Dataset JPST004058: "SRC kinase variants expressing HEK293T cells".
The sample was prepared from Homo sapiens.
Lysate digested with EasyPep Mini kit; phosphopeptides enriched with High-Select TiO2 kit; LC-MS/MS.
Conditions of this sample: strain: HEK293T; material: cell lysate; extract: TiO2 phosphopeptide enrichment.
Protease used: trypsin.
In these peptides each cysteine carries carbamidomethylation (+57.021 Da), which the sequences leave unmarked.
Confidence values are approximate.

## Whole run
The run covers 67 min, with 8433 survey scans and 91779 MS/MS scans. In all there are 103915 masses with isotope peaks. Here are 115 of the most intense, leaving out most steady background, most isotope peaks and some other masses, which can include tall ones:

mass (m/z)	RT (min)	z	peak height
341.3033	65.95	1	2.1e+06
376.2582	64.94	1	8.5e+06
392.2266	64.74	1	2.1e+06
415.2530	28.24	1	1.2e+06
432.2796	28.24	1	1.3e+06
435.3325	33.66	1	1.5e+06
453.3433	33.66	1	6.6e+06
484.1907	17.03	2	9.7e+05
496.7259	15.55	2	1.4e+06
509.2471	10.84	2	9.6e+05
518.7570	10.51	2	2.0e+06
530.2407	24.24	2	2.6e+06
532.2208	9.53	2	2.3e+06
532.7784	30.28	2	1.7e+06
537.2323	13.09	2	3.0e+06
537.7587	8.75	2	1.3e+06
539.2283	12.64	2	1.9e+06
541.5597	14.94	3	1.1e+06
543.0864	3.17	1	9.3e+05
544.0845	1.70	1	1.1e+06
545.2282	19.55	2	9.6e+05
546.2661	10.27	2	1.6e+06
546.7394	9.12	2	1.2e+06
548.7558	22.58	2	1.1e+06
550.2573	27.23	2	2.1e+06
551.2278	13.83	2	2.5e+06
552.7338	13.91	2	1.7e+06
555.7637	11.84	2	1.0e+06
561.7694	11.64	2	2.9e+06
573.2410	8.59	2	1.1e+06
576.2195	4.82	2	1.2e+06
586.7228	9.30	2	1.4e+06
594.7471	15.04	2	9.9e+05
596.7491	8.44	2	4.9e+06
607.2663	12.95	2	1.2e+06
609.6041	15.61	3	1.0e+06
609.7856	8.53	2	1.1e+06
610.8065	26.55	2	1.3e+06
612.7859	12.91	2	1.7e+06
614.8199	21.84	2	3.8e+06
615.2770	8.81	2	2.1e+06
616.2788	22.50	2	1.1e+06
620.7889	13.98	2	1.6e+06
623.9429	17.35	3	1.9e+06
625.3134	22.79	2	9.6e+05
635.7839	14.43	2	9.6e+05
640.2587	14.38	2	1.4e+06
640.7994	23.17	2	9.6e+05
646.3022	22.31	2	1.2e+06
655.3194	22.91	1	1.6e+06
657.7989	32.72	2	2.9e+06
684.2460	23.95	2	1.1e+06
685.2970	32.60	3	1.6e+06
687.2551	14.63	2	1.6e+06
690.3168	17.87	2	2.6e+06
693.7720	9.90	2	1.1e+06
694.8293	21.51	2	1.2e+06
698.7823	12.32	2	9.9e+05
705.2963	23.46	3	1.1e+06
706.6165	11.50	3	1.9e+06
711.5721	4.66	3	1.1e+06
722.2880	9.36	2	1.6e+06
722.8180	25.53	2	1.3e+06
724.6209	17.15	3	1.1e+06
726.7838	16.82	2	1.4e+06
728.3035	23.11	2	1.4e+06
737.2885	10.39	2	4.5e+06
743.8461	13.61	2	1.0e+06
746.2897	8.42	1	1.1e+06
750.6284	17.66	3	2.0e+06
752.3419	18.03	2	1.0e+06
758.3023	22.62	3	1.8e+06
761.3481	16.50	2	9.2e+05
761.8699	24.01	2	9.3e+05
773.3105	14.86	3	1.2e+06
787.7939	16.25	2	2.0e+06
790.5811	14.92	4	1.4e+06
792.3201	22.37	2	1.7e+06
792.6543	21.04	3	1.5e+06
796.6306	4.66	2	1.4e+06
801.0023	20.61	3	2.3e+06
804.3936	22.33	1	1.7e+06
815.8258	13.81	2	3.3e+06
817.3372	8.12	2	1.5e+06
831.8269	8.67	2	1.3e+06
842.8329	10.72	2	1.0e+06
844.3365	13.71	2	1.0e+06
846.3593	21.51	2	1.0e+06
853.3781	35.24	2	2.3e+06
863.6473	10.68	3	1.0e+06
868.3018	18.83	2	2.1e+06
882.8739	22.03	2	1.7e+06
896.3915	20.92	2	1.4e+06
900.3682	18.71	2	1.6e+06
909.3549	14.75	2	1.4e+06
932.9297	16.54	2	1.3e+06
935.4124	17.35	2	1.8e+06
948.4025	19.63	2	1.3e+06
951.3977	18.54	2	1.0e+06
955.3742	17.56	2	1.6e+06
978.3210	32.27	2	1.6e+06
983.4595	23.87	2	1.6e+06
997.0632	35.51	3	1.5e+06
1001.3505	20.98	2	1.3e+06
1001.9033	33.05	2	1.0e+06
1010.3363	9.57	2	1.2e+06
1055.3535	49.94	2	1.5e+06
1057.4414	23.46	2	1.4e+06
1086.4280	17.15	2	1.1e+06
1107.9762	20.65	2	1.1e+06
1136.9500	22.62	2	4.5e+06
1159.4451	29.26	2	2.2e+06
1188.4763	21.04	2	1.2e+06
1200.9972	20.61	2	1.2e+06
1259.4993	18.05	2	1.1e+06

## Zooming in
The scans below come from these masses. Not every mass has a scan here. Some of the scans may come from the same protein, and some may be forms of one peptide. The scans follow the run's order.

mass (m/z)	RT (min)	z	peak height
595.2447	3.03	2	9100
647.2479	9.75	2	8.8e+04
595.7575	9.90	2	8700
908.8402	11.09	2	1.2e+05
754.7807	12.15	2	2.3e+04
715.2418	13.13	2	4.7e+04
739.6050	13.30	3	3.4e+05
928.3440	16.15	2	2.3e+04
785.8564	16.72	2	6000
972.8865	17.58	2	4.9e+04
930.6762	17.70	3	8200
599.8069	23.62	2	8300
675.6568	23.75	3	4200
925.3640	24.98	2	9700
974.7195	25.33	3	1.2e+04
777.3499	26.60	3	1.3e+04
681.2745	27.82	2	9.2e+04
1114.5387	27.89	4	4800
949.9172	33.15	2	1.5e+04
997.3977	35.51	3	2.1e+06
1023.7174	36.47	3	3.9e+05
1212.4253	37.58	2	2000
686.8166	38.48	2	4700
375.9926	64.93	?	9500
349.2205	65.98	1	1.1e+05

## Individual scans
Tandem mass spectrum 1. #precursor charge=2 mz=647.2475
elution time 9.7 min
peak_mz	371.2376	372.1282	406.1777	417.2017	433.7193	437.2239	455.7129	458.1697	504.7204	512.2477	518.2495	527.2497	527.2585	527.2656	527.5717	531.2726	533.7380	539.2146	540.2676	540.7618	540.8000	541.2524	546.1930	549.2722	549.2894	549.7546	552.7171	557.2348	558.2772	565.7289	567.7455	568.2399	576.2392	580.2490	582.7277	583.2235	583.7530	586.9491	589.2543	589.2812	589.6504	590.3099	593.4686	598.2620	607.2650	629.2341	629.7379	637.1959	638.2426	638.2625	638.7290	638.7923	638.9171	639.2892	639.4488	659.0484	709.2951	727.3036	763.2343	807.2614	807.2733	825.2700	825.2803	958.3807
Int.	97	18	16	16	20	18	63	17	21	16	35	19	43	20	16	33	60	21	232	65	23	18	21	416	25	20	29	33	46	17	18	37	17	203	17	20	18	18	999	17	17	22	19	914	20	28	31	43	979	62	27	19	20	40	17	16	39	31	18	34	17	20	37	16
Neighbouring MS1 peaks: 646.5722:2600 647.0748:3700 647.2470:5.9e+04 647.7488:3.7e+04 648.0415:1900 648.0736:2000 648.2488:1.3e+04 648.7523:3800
Peak labels:
y3 +PVR	371.24
y5 +TS[Phospho]	639.29
y7^2 +RD	455.71
y8^2 +S[Phospho]	539.21
y9^2 +S	582.73
y9-H3PO4^2	533.74
b5-H3PO4	557.23
b5-H2O	637.20
b7-H3PO4	825.28
prec-H3PO4^2	598.26
prec-H2O^2	638.24
prec-NH3^2	638.73
Likeliest peptide: ESS[Phospho]RDTS[Phospho]PVR, 75%; ES[Phospho]SRDTS[Phospho]PVR, 10%; ESS[Phospho]RDT[Phospho]SPVR, 10%
Protein: CLIP-associating protein 2 (CLASP2, O75122)

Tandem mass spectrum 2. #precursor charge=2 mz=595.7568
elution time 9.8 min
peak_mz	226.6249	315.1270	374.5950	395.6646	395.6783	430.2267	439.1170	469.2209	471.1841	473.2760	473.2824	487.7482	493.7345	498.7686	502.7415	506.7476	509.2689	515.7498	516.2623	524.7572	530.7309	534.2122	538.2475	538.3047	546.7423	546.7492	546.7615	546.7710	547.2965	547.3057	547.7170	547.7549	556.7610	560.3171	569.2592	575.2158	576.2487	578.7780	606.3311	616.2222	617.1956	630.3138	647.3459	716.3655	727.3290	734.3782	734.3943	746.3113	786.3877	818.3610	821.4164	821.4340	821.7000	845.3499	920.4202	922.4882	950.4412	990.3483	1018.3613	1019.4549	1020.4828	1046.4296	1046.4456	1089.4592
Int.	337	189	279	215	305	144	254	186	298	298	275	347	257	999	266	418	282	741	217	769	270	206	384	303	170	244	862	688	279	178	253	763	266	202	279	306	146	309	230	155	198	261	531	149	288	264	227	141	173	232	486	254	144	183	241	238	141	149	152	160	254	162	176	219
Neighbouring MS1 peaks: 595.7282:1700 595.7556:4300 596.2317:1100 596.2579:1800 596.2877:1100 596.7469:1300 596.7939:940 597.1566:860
Peak labels:
y4	473.28
y5 +S	560.32
y6 +S	647.35
y7 +S	734.38
y8 +S	821.42
y10 +S[Phospho]T	1089.46
y6-NH3	630.31
y7-H2O	716.37
b4-H2O	439.12
prec-H3PO4^2	546.77
Likeliest peptide: TS[Phospho]TSSSSVQAR, 65%; T[Phospho]STSSSSVQAR, 25%; TST[Phospho]SSSSVQAR, 5%
Protein: Apoptotic chromatin condensation inducer in the nucleus (ACIN1, Q9UKV3)

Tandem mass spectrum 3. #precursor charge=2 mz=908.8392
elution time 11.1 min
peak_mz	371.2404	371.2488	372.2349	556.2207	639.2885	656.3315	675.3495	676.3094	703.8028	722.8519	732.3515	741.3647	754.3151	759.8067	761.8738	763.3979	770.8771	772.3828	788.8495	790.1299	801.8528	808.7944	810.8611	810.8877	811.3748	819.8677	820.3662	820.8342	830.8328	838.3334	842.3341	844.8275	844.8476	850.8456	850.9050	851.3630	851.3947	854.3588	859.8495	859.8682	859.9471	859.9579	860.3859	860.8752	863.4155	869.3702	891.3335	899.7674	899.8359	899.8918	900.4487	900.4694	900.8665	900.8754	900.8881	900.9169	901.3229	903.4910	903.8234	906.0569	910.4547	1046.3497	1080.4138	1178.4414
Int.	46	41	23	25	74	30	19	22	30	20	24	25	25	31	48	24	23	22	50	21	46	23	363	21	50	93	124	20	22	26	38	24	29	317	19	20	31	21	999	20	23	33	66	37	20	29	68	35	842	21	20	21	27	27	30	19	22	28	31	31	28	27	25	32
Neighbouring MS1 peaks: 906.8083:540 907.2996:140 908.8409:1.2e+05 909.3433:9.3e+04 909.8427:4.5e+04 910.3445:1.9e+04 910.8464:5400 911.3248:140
Peak labels:
y3 +PVR	371.24
y5 +TS[Phospho]	639.29
y6 +D	754.32
y12^2	808.79
y6-H3PO4	656.33
y11-H3PO4^2	676.31
y12-H3PO4^2	759.81
b8-NH3	1046.35
b9-H3PO4	1080.41
prec-H3PO4^2	859.85
prec-H2O^2	899.84
Likeliest peptide: EAS[Phospho]RES[Phospho]SRDTS[Phospho]PVR, 35%; EAS[Phospho]RESS[Phospho]RDTS[Phospho]PVR, 35%
Protein: CLIP-associating protein 2 (CLASP2, O75122), if the peptide is right

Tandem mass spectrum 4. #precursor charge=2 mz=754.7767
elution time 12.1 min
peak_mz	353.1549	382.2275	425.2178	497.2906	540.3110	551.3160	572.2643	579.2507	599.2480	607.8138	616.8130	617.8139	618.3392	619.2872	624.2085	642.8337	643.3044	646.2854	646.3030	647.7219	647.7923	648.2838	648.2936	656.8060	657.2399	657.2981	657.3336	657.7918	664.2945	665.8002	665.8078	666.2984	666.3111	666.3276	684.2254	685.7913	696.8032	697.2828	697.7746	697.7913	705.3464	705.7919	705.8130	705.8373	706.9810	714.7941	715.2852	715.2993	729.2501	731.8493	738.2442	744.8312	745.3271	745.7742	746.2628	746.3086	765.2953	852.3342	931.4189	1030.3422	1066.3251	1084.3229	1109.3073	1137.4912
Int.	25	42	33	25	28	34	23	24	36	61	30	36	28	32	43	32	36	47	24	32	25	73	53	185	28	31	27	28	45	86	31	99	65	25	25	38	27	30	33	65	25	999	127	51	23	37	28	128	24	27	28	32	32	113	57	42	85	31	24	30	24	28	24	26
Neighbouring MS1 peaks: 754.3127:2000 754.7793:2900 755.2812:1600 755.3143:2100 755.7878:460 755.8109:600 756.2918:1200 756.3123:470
Peak labels:
y3 +YSR	425.22
y5 +PY[Phospho]	765.30
b7	1084.32
b8^2 +Y	624.21
b3-H3PO4	382.23
b5-H3PO4	646.29
b7-H2O	1066.33
prec-H3PO4^2	705.79
prec-H2O^2	745.77
prec-NH3^2	746.26
Likeliest peptide: RRS[Phospho]PS[Phospho]PY[Phospho]YSR, 20%; RRS[Phospho]PS[Phospho]PYY[Phospho]SR, 15%
Protein: Transformer-2 protein homolog beta (TRA2B, P62995) (or a close relative), if the peptide is right

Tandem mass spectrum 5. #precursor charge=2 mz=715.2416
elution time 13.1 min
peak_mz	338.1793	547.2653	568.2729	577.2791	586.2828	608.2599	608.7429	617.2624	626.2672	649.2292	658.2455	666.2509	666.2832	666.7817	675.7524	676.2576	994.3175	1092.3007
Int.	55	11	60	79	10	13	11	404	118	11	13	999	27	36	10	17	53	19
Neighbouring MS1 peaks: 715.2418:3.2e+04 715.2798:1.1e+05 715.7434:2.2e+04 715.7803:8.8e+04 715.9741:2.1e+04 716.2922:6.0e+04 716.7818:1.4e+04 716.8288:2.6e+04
Peak labels: none made
Likeliest peptide: no peptide assigned

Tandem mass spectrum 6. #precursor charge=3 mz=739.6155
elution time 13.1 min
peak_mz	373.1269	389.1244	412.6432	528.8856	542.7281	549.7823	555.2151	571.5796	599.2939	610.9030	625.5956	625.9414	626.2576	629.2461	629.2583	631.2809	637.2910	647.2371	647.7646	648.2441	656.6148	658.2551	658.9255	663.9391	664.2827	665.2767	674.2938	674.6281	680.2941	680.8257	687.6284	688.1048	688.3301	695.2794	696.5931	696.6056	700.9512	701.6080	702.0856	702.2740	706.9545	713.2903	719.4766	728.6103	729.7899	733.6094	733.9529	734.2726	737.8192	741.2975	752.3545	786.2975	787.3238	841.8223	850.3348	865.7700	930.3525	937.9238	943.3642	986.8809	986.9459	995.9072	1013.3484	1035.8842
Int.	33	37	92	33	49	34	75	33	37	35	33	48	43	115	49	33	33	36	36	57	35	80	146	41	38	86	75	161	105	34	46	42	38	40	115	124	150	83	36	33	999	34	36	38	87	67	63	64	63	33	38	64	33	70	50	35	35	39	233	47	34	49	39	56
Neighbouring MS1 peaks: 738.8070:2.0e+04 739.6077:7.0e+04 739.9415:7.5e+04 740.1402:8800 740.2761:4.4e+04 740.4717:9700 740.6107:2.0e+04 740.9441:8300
Peak labels:
y12^2	786.30
y13^2 +Q	850.33
y15^2 +GE	943.36
y15^3	629.25
y16^2 +S	986.88
y16^3	658.26
y17^3 +D	696.59
b4	389.12
y11-H3PO4^2	680.29
y13-NH3^2	841.82
y17-NH3^2	1035.88
b17-NH3^2	1013.35
prec-H3PO4^3	706.95
prec-H2O^3	733.61
Likeliest peptide: [Acetyl]-SDSGEQNY[Phospho]GERESRS[Phospho]ASR, 20%; [Acetyl]-SDSGEQNY[Phospho]GERESRSAS[Phospho]R, 20%; [Acetyl]-SDSGEQNY[Phospho]GERES[Phospho]RSASR, 15%; [Acetyl]-SDSGEQNYGERESRS[Phospho]AS[Phospho]R, 15%
Protein: Transformer-2 protein homolog beta (TRA2B, P62995), if the peptide is right

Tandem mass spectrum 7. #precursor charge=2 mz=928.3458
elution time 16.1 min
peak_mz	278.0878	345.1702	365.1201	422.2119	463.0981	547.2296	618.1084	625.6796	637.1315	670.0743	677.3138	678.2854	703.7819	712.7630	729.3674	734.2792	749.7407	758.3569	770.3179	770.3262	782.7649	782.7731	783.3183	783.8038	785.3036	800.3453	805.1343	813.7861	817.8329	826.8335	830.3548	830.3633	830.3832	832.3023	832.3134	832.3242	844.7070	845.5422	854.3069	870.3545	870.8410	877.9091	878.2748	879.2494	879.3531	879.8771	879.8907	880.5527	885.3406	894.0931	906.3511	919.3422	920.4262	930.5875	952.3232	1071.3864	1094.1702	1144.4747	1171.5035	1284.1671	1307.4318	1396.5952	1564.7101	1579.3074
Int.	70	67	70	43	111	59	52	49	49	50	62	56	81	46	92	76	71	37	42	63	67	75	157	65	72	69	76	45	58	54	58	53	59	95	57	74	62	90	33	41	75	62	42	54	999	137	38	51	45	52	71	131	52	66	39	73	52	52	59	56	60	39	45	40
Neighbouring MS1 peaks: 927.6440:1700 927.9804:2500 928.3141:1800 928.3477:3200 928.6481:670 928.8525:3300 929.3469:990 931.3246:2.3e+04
Peak labels:
y7	678.29
y10 +S[Phospho]PE	1071.39
b3 +S[Phospho]KS[Phospho]	463.10
b6 +PPK	785.30
b10	1307.43
b13^2 +EGA	782.77
b14^2 +V	832.30
y4-H2O	345.17
b2-H2O	278.09
b3-H3PO4	365.12
b7-H3PO4	854.31
b14-H3PO4^2	783.32
b15-H3PO4^2	826.83
prec-H3PO4^2	879.35
prec-H2O^2	919.34
Likeliest peptide: S[Phospho]KS[Phospho]PPKS[Phospho]PEEEGAVSS, 98%
Protein: Serine/arginine-rich splicing factor 2 (SRSF2, Q01130)

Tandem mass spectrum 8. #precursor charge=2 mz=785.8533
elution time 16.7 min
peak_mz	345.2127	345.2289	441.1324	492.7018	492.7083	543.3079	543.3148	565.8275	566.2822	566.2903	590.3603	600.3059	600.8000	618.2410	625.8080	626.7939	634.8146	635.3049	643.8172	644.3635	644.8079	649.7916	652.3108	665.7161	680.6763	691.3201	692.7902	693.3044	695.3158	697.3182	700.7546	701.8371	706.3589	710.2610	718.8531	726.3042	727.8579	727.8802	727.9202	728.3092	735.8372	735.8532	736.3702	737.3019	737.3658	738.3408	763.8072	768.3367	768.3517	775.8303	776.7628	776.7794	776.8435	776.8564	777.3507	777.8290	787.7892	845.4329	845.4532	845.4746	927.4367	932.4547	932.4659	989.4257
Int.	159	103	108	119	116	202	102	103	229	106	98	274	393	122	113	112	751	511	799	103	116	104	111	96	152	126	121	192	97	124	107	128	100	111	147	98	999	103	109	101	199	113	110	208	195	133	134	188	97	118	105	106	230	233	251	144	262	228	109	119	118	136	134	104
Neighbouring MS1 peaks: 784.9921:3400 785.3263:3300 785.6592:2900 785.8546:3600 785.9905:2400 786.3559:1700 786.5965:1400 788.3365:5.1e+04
Peak labels:
y3 +PTK	345.21
y5 +PT	543.31
y6 +T	644.36
y8 +SN	845.43
y9 +S	932.47
y13^2	692.79
b4	441.13
y12-H3PO4^2	600.31
y13-H3PO4^2	643.82
prec-H2O^2	776.84
prec-NH3^2	777.35
Likeliest peptide: SVSS[Phospho]PTSSNTPTPTK, 90%; SVS[Phospho]SPTSSNTPTPTK, 5%
Protein: Cytospin-B (SPECC1, Q5M775)

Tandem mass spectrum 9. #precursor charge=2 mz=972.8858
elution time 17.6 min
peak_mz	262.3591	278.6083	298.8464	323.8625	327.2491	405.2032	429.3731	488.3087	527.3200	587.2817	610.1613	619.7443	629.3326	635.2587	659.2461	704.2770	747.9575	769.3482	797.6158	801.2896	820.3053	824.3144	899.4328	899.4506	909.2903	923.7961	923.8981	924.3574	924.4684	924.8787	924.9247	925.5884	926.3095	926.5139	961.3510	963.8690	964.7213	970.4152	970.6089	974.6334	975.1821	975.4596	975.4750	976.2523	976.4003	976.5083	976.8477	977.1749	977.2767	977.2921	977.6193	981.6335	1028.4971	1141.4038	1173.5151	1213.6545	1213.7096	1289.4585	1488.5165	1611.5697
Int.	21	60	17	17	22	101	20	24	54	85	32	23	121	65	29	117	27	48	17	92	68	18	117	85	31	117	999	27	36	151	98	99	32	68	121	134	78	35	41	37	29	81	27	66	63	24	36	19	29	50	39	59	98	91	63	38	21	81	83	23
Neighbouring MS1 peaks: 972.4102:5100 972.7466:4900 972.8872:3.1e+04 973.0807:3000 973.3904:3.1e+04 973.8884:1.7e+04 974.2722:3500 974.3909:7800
Peak labels:
y3 +EEK	405.20
y5 +DD	635.26
y12	1488.52
b9	899.45
b10 +E	1028.50
y6-H3PO4	704.28
y9-H2O	1141.40
b8-NH3	769.35
prec-H3PO4^2	923.90
prec-H2O^2	963.87
Likeliest peptide: KGAAEEAELEDS[Phospho]DDEEK, 70%
Protein: Tuftelin-interacting protein 11 (TFIP11, Q9UBB9), if the peptide is right

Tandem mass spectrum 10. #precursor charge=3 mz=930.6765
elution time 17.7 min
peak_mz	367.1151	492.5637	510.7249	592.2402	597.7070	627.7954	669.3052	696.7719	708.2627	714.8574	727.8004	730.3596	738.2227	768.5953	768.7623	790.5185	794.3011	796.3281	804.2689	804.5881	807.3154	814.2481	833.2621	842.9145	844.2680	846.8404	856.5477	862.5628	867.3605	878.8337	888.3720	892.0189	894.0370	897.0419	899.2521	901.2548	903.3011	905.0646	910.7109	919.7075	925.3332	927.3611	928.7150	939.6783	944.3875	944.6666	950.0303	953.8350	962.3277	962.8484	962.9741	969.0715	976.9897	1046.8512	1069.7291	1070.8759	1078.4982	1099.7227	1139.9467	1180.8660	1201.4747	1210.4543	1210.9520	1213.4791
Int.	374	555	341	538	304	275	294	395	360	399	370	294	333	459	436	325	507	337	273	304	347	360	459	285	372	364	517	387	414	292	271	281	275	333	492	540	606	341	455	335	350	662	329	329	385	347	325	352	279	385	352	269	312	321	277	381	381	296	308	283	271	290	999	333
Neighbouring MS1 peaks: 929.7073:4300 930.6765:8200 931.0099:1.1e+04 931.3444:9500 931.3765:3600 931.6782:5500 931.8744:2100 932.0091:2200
Peak labels:
y7	796.33
y8 +A	867.36
y11^2 +NSD	592.24
b12^2	768.76
b13^2 +A	804.27
b16^2 +NSD	962.33
Likeliest peptide: RYESY[Phospho]GMHSDDDANSDASSACSER, 40%; RY[Phospho]ESYGMHSDDDANSDASSACSER, 15%
Protein: CLIP-associating protein 2 (CLASP2, O75122), if the peptide is right

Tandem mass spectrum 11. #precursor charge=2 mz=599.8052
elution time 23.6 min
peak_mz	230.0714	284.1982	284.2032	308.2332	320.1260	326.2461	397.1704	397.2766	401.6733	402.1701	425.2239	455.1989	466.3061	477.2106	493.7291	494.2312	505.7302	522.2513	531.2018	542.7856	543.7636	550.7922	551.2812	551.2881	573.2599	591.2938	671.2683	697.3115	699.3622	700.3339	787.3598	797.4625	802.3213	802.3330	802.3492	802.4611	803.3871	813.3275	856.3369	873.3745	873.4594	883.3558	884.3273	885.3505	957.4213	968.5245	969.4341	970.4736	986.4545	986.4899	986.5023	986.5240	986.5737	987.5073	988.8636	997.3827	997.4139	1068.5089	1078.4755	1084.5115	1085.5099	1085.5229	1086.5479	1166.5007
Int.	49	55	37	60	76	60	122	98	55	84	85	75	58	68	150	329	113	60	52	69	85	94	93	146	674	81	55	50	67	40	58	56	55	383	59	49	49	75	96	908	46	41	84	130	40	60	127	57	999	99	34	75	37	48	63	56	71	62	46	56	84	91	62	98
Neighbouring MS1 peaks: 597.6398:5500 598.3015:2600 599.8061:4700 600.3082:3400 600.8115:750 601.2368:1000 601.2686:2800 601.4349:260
Peak labels:
y5	573.26
y7 +ND	802.33
y7^2	401.67
y8 +A	873.37
y9 +L	986.45
y9^2	493.73
y10 +V	1085.52
b3 +IVL	326.25
b4 +A	397.28
y6-NH3	671.27
y8-NH3	856.34
y9-NH3	969.43
y10-NH3	1068.51
b3-H2O	308.23
prec-NH3^2	591.29
internal VLA	284.20
Likeliest peptide: IVLANDPDADR, 99%
Protein: Phosphopentomutase (PGM2, Q96G03)

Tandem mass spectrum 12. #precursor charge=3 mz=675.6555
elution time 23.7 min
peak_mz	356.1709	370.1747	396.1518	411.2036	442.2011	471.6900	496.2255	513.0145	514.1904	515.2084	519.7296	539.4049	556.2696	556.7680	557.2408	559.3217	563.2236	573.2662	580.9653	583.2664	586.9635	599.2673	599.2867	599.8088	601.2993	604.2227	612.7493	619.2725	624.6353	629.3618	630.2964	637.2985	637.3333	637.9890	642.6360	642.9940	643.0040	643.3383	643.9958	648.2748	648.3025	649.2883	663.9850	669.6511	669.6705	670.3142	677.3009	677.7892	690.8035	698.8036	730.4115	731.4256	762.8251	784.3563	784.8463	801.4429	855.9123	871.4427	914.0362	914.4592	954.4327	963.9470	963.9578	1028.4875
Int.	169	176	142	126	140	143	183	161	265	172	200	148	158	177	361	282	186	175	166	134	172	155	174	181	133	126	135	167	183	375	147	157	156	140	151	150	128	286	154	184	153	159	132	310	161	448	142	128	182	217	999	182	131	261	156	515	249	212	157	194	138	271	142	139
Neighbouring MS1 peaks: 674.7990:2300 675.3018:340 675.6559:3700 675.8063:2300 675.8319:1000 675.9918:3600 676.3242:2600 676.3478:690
Peak labels:
y6	629.36
y7 +T	730.41
y8 +A	801.44
y18^3	642.64
b11^2	612.75
b12^2 +A	648.27
b13^2 +T	698.80
y18-H3PO4^2	914.46
y18-H2O^2	954.43
b12-H3PO4^2	599.29
prec-H3PO4^3	642.99
prec-H2O^3	669.65
Likeliest peptide: VSES[Phospho]EGKLEGQATAVTPNK, 35%; VS[Phospho]ESEGKLEGQATAVTPNK, 25%
Protein: Oxysterol-binding protein-related protein 11 (OSBPL11, Q9BXB4), if the peptide is right

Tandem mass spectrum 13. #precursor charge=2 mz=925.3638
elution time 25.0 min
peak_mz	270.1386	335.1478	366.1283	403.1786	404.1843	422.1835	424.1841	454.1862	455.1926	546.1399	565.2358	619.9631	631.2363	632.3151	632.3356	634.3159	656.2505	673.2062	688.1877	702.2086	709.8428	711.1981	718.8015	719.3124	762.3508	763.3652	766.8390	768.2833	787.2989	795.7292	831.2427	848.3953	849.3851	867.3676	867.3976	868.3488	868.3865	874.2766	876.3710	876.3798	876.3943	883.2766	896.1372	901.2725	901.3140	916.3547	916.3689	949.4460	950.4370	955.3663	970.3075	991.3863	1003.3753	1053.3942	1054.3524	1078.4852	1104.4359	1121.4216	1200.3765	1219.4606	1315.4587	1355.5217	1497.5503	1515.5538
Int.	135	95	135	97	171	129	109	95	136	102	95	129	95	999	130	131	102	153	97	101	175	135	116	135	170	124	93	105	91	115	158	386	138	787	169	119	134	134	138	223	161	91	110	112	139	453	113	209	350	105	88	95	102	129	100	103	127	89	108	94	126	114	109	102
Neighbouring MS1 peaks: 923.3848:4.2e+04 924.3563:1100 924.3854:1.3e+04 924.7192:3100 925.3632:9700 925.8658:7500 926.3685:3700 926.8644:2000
Peak labels:
y2 +CR	335.15
y3 +S	422.18
y5 +PL	632.32
y7 +SE	848.40
y8 +T	949.45
y9 +E	1078.49
b4	403.18
b8	901.27
b12	1315.46
b14 +LS	1515.55
y13-H3PO4^2	718.80
b8-H2O	883.28
b10-H3PO4	991.39
b11-H2O	1200.38
b14-H2O	1497.55
prec-H3PO4^2	876.37
prec-H2O^2	916.35
Likeliest peptide: DSISS[Phospho]DSETSEPLSCR, 60%; DSISSDS[Phospho]ETSEPLSCR, 30%; DSIS[Phospho]SDSETSEPLSCR, 5%
Protein: Lysine-specific demethylase 4A (KDM4A, O75164)

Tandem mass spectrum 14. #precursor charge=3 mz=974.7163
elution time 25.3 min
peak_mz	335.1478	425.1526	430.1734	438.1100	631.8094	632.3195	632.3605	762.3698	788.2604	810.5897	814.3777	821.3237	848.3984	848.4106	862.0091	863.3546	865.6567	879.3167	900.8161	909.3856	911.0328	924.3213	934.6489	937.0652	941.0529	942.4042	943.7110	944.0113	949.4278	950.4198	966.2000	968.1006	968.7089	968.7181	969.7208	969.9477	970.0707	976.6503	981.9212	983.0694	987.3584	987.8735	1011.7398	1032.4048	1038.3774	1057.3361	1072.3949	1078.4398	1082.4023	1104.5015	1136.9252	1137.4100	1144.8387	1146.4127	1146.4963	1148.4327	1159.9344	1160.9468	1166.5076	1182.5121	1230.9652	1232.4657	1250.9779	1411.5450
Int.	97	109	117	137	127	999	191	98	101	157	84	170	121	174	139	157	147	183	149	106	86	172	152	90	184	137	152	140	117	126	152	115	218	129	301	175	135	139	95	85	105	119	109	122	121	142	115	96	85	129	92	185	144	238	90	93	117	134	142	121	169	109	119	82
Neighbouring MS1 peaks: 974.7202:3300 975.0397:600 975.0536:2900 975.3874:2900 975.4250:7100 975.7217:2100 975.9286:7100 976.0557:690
Peak labels: none made
Likeliest peptide: none found

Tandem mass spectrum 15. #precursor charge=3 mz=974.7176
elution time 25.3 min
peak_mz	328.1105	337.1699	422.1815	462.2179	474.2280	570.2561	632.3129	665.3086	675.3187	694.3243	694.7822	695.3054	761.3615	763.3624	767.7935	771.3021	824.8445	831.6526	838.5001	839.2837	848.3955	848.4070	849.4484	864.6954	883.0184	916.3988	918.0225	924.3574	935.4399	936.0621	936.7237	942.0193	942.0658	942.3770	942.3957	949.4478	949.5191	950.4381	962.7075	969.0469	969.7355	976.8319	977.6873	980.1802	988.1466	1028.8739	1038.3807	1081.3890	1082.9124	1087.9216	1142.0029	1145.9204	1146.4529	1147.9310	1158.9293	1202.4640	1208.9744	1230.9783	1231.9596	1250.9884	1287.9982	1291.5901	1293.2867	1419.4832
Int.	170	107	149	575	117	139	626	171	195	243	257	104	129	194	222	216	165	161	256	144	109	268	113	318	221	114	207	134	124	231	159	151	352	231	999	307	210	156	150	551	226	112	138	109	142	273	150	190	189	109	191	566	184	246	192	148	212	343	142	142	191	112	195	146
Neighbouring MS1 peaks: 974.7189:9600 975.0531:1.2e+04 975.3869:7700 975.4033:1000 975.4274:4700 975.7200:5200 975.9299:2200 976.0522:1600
Peak labels:
y3 +SCR	422.18
y5 +PL	632.31
y6 +E	761.36
y7 +S	848.40
y8 +T	949.45
y20^2	1158.93
y21^2 +S	1202.46
y22^2 +G	1230.98
b5	462.22
b21^2	1081.39
b22^2 +E	1145.92
b24^2 +PL	1250.99
b14-NH3	1291.59
b20-H2O^2	1028.87
prec-H3PO4^3	942.07
prec-NH3^3	969.05
prec-H3PO4^3 iso1	942.40
Likeliest peptide: SSSSLGSGSSRDSISS[Phospho]DS[Phospho]ETSEPLSCR, 10%; SSSSLGSGSSRDS[Phospho]ISSDS[Phospho]ETSEPLSCR, 5%; SSSSLGSGSSRDS[Phospho]ISS[Phospho]DSETSEPLSCR, 5%; SSSSLGSGSSRDSIS[Phospho]SDS[Phospho]ETSEPLSCR, 5%
Protein: Lysine-specific demethylase 4A (KDM4A, O75164), if the peptide is right

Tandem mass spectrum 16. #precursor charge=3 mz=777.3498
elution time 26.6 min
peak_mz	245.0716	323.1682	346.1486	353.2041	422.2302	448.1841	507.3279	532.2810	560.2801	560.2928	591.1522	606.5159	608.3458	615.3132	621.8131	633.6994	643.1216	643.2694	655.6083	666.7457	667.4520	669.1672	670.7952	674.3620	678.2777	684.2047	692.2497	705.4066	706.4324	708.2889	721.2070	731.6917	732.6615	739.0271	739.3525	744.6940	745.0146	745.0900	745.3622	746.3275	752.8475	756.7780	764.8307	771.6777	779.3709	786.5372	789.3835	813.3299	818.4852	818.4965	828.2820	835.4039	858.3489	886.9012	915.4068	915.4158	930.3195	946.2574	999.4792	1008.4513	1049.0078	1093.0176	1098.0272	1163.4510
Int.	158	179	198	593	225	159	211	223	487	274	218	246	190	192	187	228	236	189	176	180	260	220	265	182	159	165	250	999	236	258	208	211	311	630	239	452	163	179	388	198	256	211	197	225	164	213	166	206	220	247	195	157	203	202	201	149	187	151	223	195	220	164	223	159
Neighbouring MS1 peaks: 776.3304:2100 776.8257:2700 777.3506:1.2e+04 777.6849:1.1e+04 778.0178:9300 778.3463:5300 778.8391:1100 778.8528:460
Peak labels:
y5	608.35
y6 +P	705.41
y6^2	353.20
y7 +L	818.49
b5	560.28
b8 +PEE	915.42
b12^2	692.25
b13^2 +E	756.78
y11-H2O^2	670.80
y18-H3PO4^2	999.48
b3-H2O	346.15
b12-H3PO4^2	643.27
prec-H3PO4^3	744.69
prec-NH3^3	771.68
internal PPQ	323.17
Likeliest peptide: HPEPVPEEGS[Phospho]EDELPPQVHK, 90%
Protein: Autophagy-related protein 9A (ATG9A, Q7Z3C6)

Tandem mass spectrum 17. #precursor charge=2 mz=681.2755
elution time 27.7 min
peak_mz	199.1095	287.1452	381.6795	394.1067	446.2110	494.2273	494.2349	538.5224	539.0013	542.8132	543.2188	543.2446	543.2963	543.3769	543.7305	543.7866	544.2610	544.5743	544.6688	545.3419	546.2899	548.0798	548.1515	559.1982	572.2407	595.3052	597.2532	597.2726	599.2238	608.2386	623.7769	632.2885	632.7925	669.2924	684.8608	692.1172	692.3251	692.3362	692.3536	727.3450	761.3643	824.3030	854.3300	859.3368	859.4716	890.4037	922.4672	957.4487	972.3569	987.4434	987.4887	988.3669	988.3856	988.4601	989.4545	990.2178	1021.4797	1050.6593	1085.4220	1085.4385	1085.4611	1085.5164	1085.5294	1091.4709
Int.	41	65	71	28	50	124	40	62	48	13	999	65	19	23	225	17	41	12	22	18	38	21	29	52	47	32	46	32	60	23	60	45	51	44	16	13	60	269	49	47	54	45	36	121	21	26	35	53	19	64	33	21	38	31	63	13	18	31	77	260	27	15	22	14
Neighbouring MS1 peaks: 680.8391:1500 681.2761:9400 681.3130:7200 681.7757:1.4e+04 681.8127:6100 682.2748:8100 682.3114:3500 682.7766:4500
Peak labels:
y6	692.34
y7 +S[Phospho]	859.34
y8 +E	988.39
y9 +P	1085.42
y9^2	543.22
y7-H3PO4	761.36
y8-H3PO4	890.40
y9-H3PO4	987.44
y9-H3PO4^2	494.23
y10-NH3^2	599.22
b5-H3PO4	572.24
b6-H3PO4	669.29
prec-H3PO4^2	632.29
prec-H3PO4^2 iso1	632.79
Likeliest peptide: FEPES[Phospho]PGFESR, 99%
Protein: Zinc finger protein 768 (ZNF768, Q9H5H4)

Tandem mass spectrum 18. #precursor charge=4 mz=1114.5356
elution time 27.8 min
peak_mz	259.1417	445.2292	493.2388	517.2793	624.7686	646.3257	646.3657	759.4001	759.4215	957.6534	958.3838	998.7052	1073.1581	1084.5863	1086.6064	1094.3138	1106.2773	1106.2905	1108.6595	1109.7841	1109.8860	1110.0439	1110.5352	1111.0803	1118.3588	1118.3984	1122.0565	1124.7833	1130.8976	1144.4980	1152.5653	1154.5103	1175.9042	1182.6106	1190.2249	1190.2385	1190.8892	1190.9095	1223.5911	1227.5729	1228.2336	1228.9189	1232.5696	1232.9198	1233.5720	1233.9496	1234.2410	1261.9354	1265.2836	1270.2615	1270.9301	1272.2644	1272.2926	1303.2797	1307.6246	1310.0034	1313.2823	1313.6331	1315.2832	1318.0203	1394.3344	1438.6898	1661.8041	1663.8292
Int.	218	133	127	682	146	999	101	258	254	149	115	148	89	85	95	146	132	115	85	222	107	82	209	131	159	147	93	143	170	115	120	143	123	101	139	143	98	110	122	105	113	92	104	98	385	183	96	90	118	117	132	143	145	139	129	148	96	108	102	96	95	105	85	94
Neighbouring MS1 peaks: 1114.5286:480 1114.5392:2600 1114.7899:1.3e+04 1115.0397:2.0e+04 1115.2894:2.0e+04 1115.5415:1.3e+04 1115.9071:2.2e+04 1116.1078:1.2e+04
Peak labels: none made
Likeliest peptide: no confident match

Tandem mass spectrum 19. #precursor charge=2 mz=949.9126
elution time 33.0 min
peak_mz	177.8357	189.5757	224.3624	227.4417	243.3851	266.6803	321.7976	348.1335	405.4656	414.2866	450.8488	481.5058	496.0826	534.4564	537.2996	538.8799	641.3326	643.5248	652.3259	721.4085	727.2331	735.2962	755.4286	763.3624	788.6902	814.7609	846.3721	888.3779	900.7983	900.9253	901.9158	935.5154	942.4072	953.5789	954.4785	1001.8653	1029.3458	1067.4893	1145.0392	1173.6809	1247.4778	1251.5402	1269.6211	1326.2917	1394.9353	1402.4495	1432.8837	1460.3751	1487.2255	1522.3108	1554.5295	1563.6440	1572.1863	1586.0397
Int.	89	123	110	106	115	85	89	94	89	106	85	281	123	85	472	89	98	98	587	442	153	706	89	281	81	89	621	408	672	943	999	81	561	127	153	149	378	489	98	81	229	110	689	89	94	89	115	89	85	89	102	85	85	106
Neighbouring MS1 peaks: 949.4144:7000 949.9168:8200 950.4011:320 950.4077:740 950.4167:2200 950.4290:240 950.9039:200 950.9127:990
Peak labels:
y7	888.38
y10 +EDD	1247.48
b5	537.30
b6 +D	652.33
b7-H2O	763.36
Likeliest peptide: [Gln->pyro-Glu]-QPSKLDEDDSCSLLT[Phospho]K, 65%; [Gln->pyro-Glu]-QPSKLDEDDSCS[Phospho]LLTK, 20%
Protein: Claspin (CLSPN, Q9HAW4)

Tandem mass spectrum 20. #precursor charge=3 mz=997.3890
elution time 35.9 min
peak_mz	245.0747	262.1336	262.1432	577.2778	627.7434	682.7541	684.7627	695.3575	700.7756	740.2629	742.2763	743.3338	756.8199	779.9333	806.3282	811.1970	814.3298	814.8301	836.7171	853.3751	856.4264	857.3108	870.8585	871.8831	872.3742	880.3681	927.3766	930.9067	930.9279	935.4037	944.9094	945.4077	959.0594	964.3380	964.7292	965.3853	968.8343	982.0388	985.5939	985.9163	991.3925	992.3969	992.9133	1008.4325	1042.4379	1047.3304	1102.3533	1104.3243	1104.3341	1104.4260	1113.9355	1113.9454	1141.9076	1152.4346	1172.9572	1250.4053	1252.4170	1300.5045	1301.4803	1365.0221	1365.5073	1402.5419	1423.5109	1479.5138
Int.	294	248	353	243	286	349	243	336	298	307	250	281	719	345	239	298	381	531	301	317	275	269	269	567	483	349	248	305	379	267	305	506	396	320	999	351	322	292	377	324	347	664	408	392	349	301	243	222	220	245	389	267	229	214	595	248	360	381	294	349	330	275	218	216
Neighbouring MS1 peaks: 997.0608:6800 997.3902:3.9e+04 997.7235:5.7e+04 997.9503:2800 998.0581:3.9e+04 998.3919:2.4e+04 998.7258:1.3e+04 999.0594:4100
Peak labels:
y2 +DK	262.14
y8	965.39
y15^2	870.86
b12^2	682.75
b13 +D	1479.51
b13^2	740.26
b20^2	1113.94
y10-NH3	1152.43
b17-H3PO4^2	935.40
prec-NH3^3	991.39
Likeliest peptide: KPAT[Phospho]PAEDDEDDDIDLFGSDNEEEDK with an M+1 precursor, 20%; KPAT[Phospho]PAEDDEDDDIDLFGSDN[Deamidated]EEEDK, 10%
Protein: Elongation factor 1-delta (EEF1D, P29692), if the peptide is right

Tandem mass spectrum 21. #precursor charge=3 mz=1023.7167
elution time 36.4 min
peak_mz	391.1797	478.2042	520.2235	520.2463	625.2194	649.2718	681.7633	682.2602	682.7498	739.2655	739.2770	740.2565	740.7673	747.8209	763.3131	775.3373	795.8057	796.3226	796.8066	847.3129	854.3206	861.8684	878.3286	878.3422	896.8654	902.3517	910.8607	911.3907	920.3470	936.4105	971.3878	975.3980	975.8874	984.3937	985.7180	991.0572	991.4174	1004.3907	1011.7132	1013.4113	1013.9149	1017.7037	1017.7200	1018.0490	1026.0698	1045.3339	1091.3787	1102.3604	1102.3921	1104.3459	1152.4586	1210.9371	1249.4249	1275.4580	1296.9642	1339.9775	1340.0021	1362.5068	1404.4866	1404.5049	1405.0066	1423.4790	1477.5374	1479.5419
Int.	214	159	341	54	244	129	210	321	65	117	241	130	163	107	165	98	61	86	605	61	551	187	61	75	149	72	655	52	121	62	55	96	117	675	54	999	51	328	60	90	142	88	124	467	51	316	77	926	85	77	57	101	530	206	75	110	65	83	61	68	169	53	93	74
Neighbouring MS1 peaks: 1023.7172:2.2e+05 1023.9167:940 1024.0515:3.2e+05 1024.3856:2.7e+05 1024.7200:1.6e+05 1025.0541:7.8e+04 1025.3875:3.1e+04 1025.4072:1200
Peak labels:
y3 +EDK	391.18
y4 +E	520.22
y5 +E	649.27
y6 +N	763.31
y7 +D	878.34
y8 +S[Phospho]	1045.33
y9 +G	1102.36
y10 +F	1249.42
y10^2	625.22
y11 +L	1362.51
y11^2	681.76
y12 +D	1477.54
y12^2	739.28
y13^2 +I	795.81
b4	478.20
b7 +PAE	775.34
b12^2	682.75
b13 +D	1479.54
b13^2	740.26
b14^2 +I	796.81
b15^2 +D	854.32
b16^2 +L	910.86
b17^2 +F	984.39
b21^2	1210.94
b22^2 +E	1275.46
b23^2 +E	1339.98
b24^2 +E	1404.50
y9-H3PO4	1004.39
b14-H3PO4^2	747.82
b16-H3PO4^2	861.87
b16-NH3^2	902.35
b17-H2O^2	975.40
b17-NH3^2	975.89
prec-H3PO4^3	991.06
prec-H2O^3	1017.70
prec-NH3^3	1018.05
y11^2 iso1	682.26
b24^2 iso1	1405.01
Likeliest peptide: KPAT[Phospho]PAEDDEDDDIDLFGS[Phospho]DNEEEDK, 99%
Protein: Elongation factor 1-delta (EEF1D, P29692)

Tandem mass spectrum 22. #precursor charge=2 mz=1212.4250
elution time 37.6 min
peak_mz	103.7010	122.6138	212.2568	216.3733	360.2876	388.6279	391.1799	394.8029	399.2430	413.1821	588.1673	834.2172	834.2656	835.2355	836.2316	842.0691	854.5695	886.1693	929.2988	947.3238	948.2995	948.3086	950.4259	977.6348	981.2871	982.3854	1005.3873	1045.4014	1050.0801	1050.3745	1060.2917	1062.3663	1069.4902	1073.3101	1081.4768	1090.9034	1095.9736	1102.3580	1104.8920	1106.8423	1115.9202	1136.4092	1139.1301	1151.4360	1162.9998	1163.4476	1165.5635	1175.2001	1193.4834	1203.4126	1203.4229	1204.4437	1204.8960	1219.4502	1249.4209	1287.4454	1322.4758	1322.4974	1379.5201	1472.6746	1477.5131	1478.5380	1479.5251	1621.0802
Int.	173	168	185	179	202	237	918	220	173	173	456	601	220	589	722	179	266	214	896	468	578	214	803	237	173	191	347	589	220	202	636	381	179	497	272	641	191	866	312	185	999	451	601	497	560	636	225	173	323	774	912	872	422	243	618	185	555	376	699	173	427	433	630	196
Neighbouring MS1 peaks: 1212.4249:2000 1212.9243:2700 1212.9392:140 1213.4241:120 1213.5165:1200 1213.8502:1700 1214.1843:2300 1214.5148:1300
Peak labels:
y3 +EDK	391.18
y9	1102.36
y10 +F	1249.42
y12 +DL	1477.51
b7	834.22
b8 +I	947.32
b11 +DLF	1322.50
b12 +G	1379.52
y10-H3PO4	1151.44
b8-H2O	929.30
prec-H3PO4^2	1163.45
prec-H2O^2	1203.42
Likeliest peptide: EDDEDDDIDLFGS[Phospho]DNEEEDK, 45%
Protein: Elongation factor 1-delta (EEF1D, P29692), if the peptide is right

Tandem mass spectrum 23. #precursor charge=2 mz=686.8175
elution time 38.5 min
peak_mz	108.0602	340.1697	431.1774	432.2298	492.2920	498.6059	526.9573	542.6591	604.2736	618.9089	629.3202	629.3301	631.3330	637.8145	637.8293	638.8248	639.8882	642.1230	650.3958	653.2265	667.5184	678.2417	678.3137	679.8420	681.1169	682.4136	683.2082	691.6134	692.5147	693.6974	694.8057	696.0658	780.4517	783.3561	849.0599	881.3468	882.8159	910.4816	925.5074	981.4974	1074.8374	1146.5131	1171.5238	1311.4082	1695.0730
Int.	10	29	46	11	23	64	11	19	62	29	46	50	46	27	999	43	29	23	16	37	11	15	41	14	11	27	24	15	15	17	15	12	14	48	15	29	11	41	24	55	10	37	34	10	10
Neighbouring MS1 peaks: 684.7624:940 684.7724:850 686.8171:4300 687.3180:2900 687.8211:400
Peak labels:
y4	492.29
b5	653.23
b7 +LD	881.35
b7-H3PO4	783.36
prec-H3PO4^2	637.83
prec-NH3^2	678.31
Likeliest peptide: RAS[Phospho]EELDGLFR, 60%
Protein: Myocyte-specific enhancer factor 2D (MEF2D, Q14814), if the peptide is right

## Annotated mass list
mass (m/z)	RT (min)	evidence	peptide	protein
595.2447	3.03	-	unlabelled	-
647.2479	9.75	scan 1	ESS[Phospho]RDTS[Phospho]PVR (site uncertain)	CLASP2
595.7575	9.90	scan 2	TS[Phospho]TSSSSVQAR (site uncertain)	ACIN1
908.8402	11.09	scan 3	EAS[Phospho]RES[Phospho]SRDTS[Phospho]PVR (only a guess)	CLASP2, if the peptide is right
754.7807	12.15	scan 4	RRS[Phospho]PS[Phospho]PY[Phospho]YSR (only a guess)	TRA2B (or a close relative), if the peptide is right
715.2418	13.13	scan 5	unlabelled	-
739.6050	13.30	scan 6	[Acetyl]-SDSGEQNY[Phospho]GERESRS[Phospho]ASR (only a guess)	TRA2B, if the peptide is right
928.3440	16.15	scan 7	S[Phospho]KS[Phospho]PPKS[Phospho]PEEEGAVSS	SRSF2
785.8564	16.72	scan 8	SVSS[Phospho]PTSSNTPTPTK (site uncertain)	SPECC1
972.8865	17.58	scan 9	KGAAEEAELEDS[Phospho]DDEEK (uncertain)	TFIP11, if the peptide is right
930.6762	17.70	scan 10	RYESY[Phospho]GMHSDDDANSDASSACSER (only a guess)	CLASP2, if the peptide is right
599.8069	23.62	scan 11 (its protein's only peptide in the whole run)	IVLANDPDADR	PGM2 (rests on one peptide)
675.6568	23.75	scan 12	VSES[Phospho]EGKLEGQATAVTPNK (only a guess)	OSBPL11, if the peptide is right
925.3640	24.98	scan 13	DSISS[Phospho]DSETSEPLSCR (site uncertain)	KDM4A
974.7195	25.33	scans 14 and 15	SSSSLGSGSSRDSISS[Phospho]DS[Phospho]ETSEPLSCR (only a guess)	KDM4A, if the peptide is right
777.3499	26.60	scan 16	HPEPVPEEGS[Phospho]EDELPPQVHK	ATG9A
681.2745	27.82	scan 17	FEPES[Phospho]PGFESR	ZNF768
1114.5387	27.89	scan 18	unlabelled	-
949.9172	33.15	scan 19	[Gln->pyro-Glu]-QPSKLDEDDSCSLLT[Phospho]K (site uncertain)	CLSPN
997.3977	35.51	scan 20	KPAT[Phospho]PAEDDEDDDIDLFGSDNEEEDK with an M+1 precursor (only a guess)	EEF1D, if the peptide is right
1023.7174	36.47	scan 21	KPAT[Phospho]PAEDDEDDDIDLFGS[Phospho]DNEEEDK	EEF1D
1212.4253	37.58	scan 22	EDDEDDDIDLFGS[Phospho]DNEEEDK (only a guess)	EEF1D, if the peptide is right
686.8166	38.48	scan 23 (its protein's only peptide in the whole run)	RAS[Phospho]EELDGLFR (uncertain)	MEF2D, if the peptide is right (rests on one peptide)
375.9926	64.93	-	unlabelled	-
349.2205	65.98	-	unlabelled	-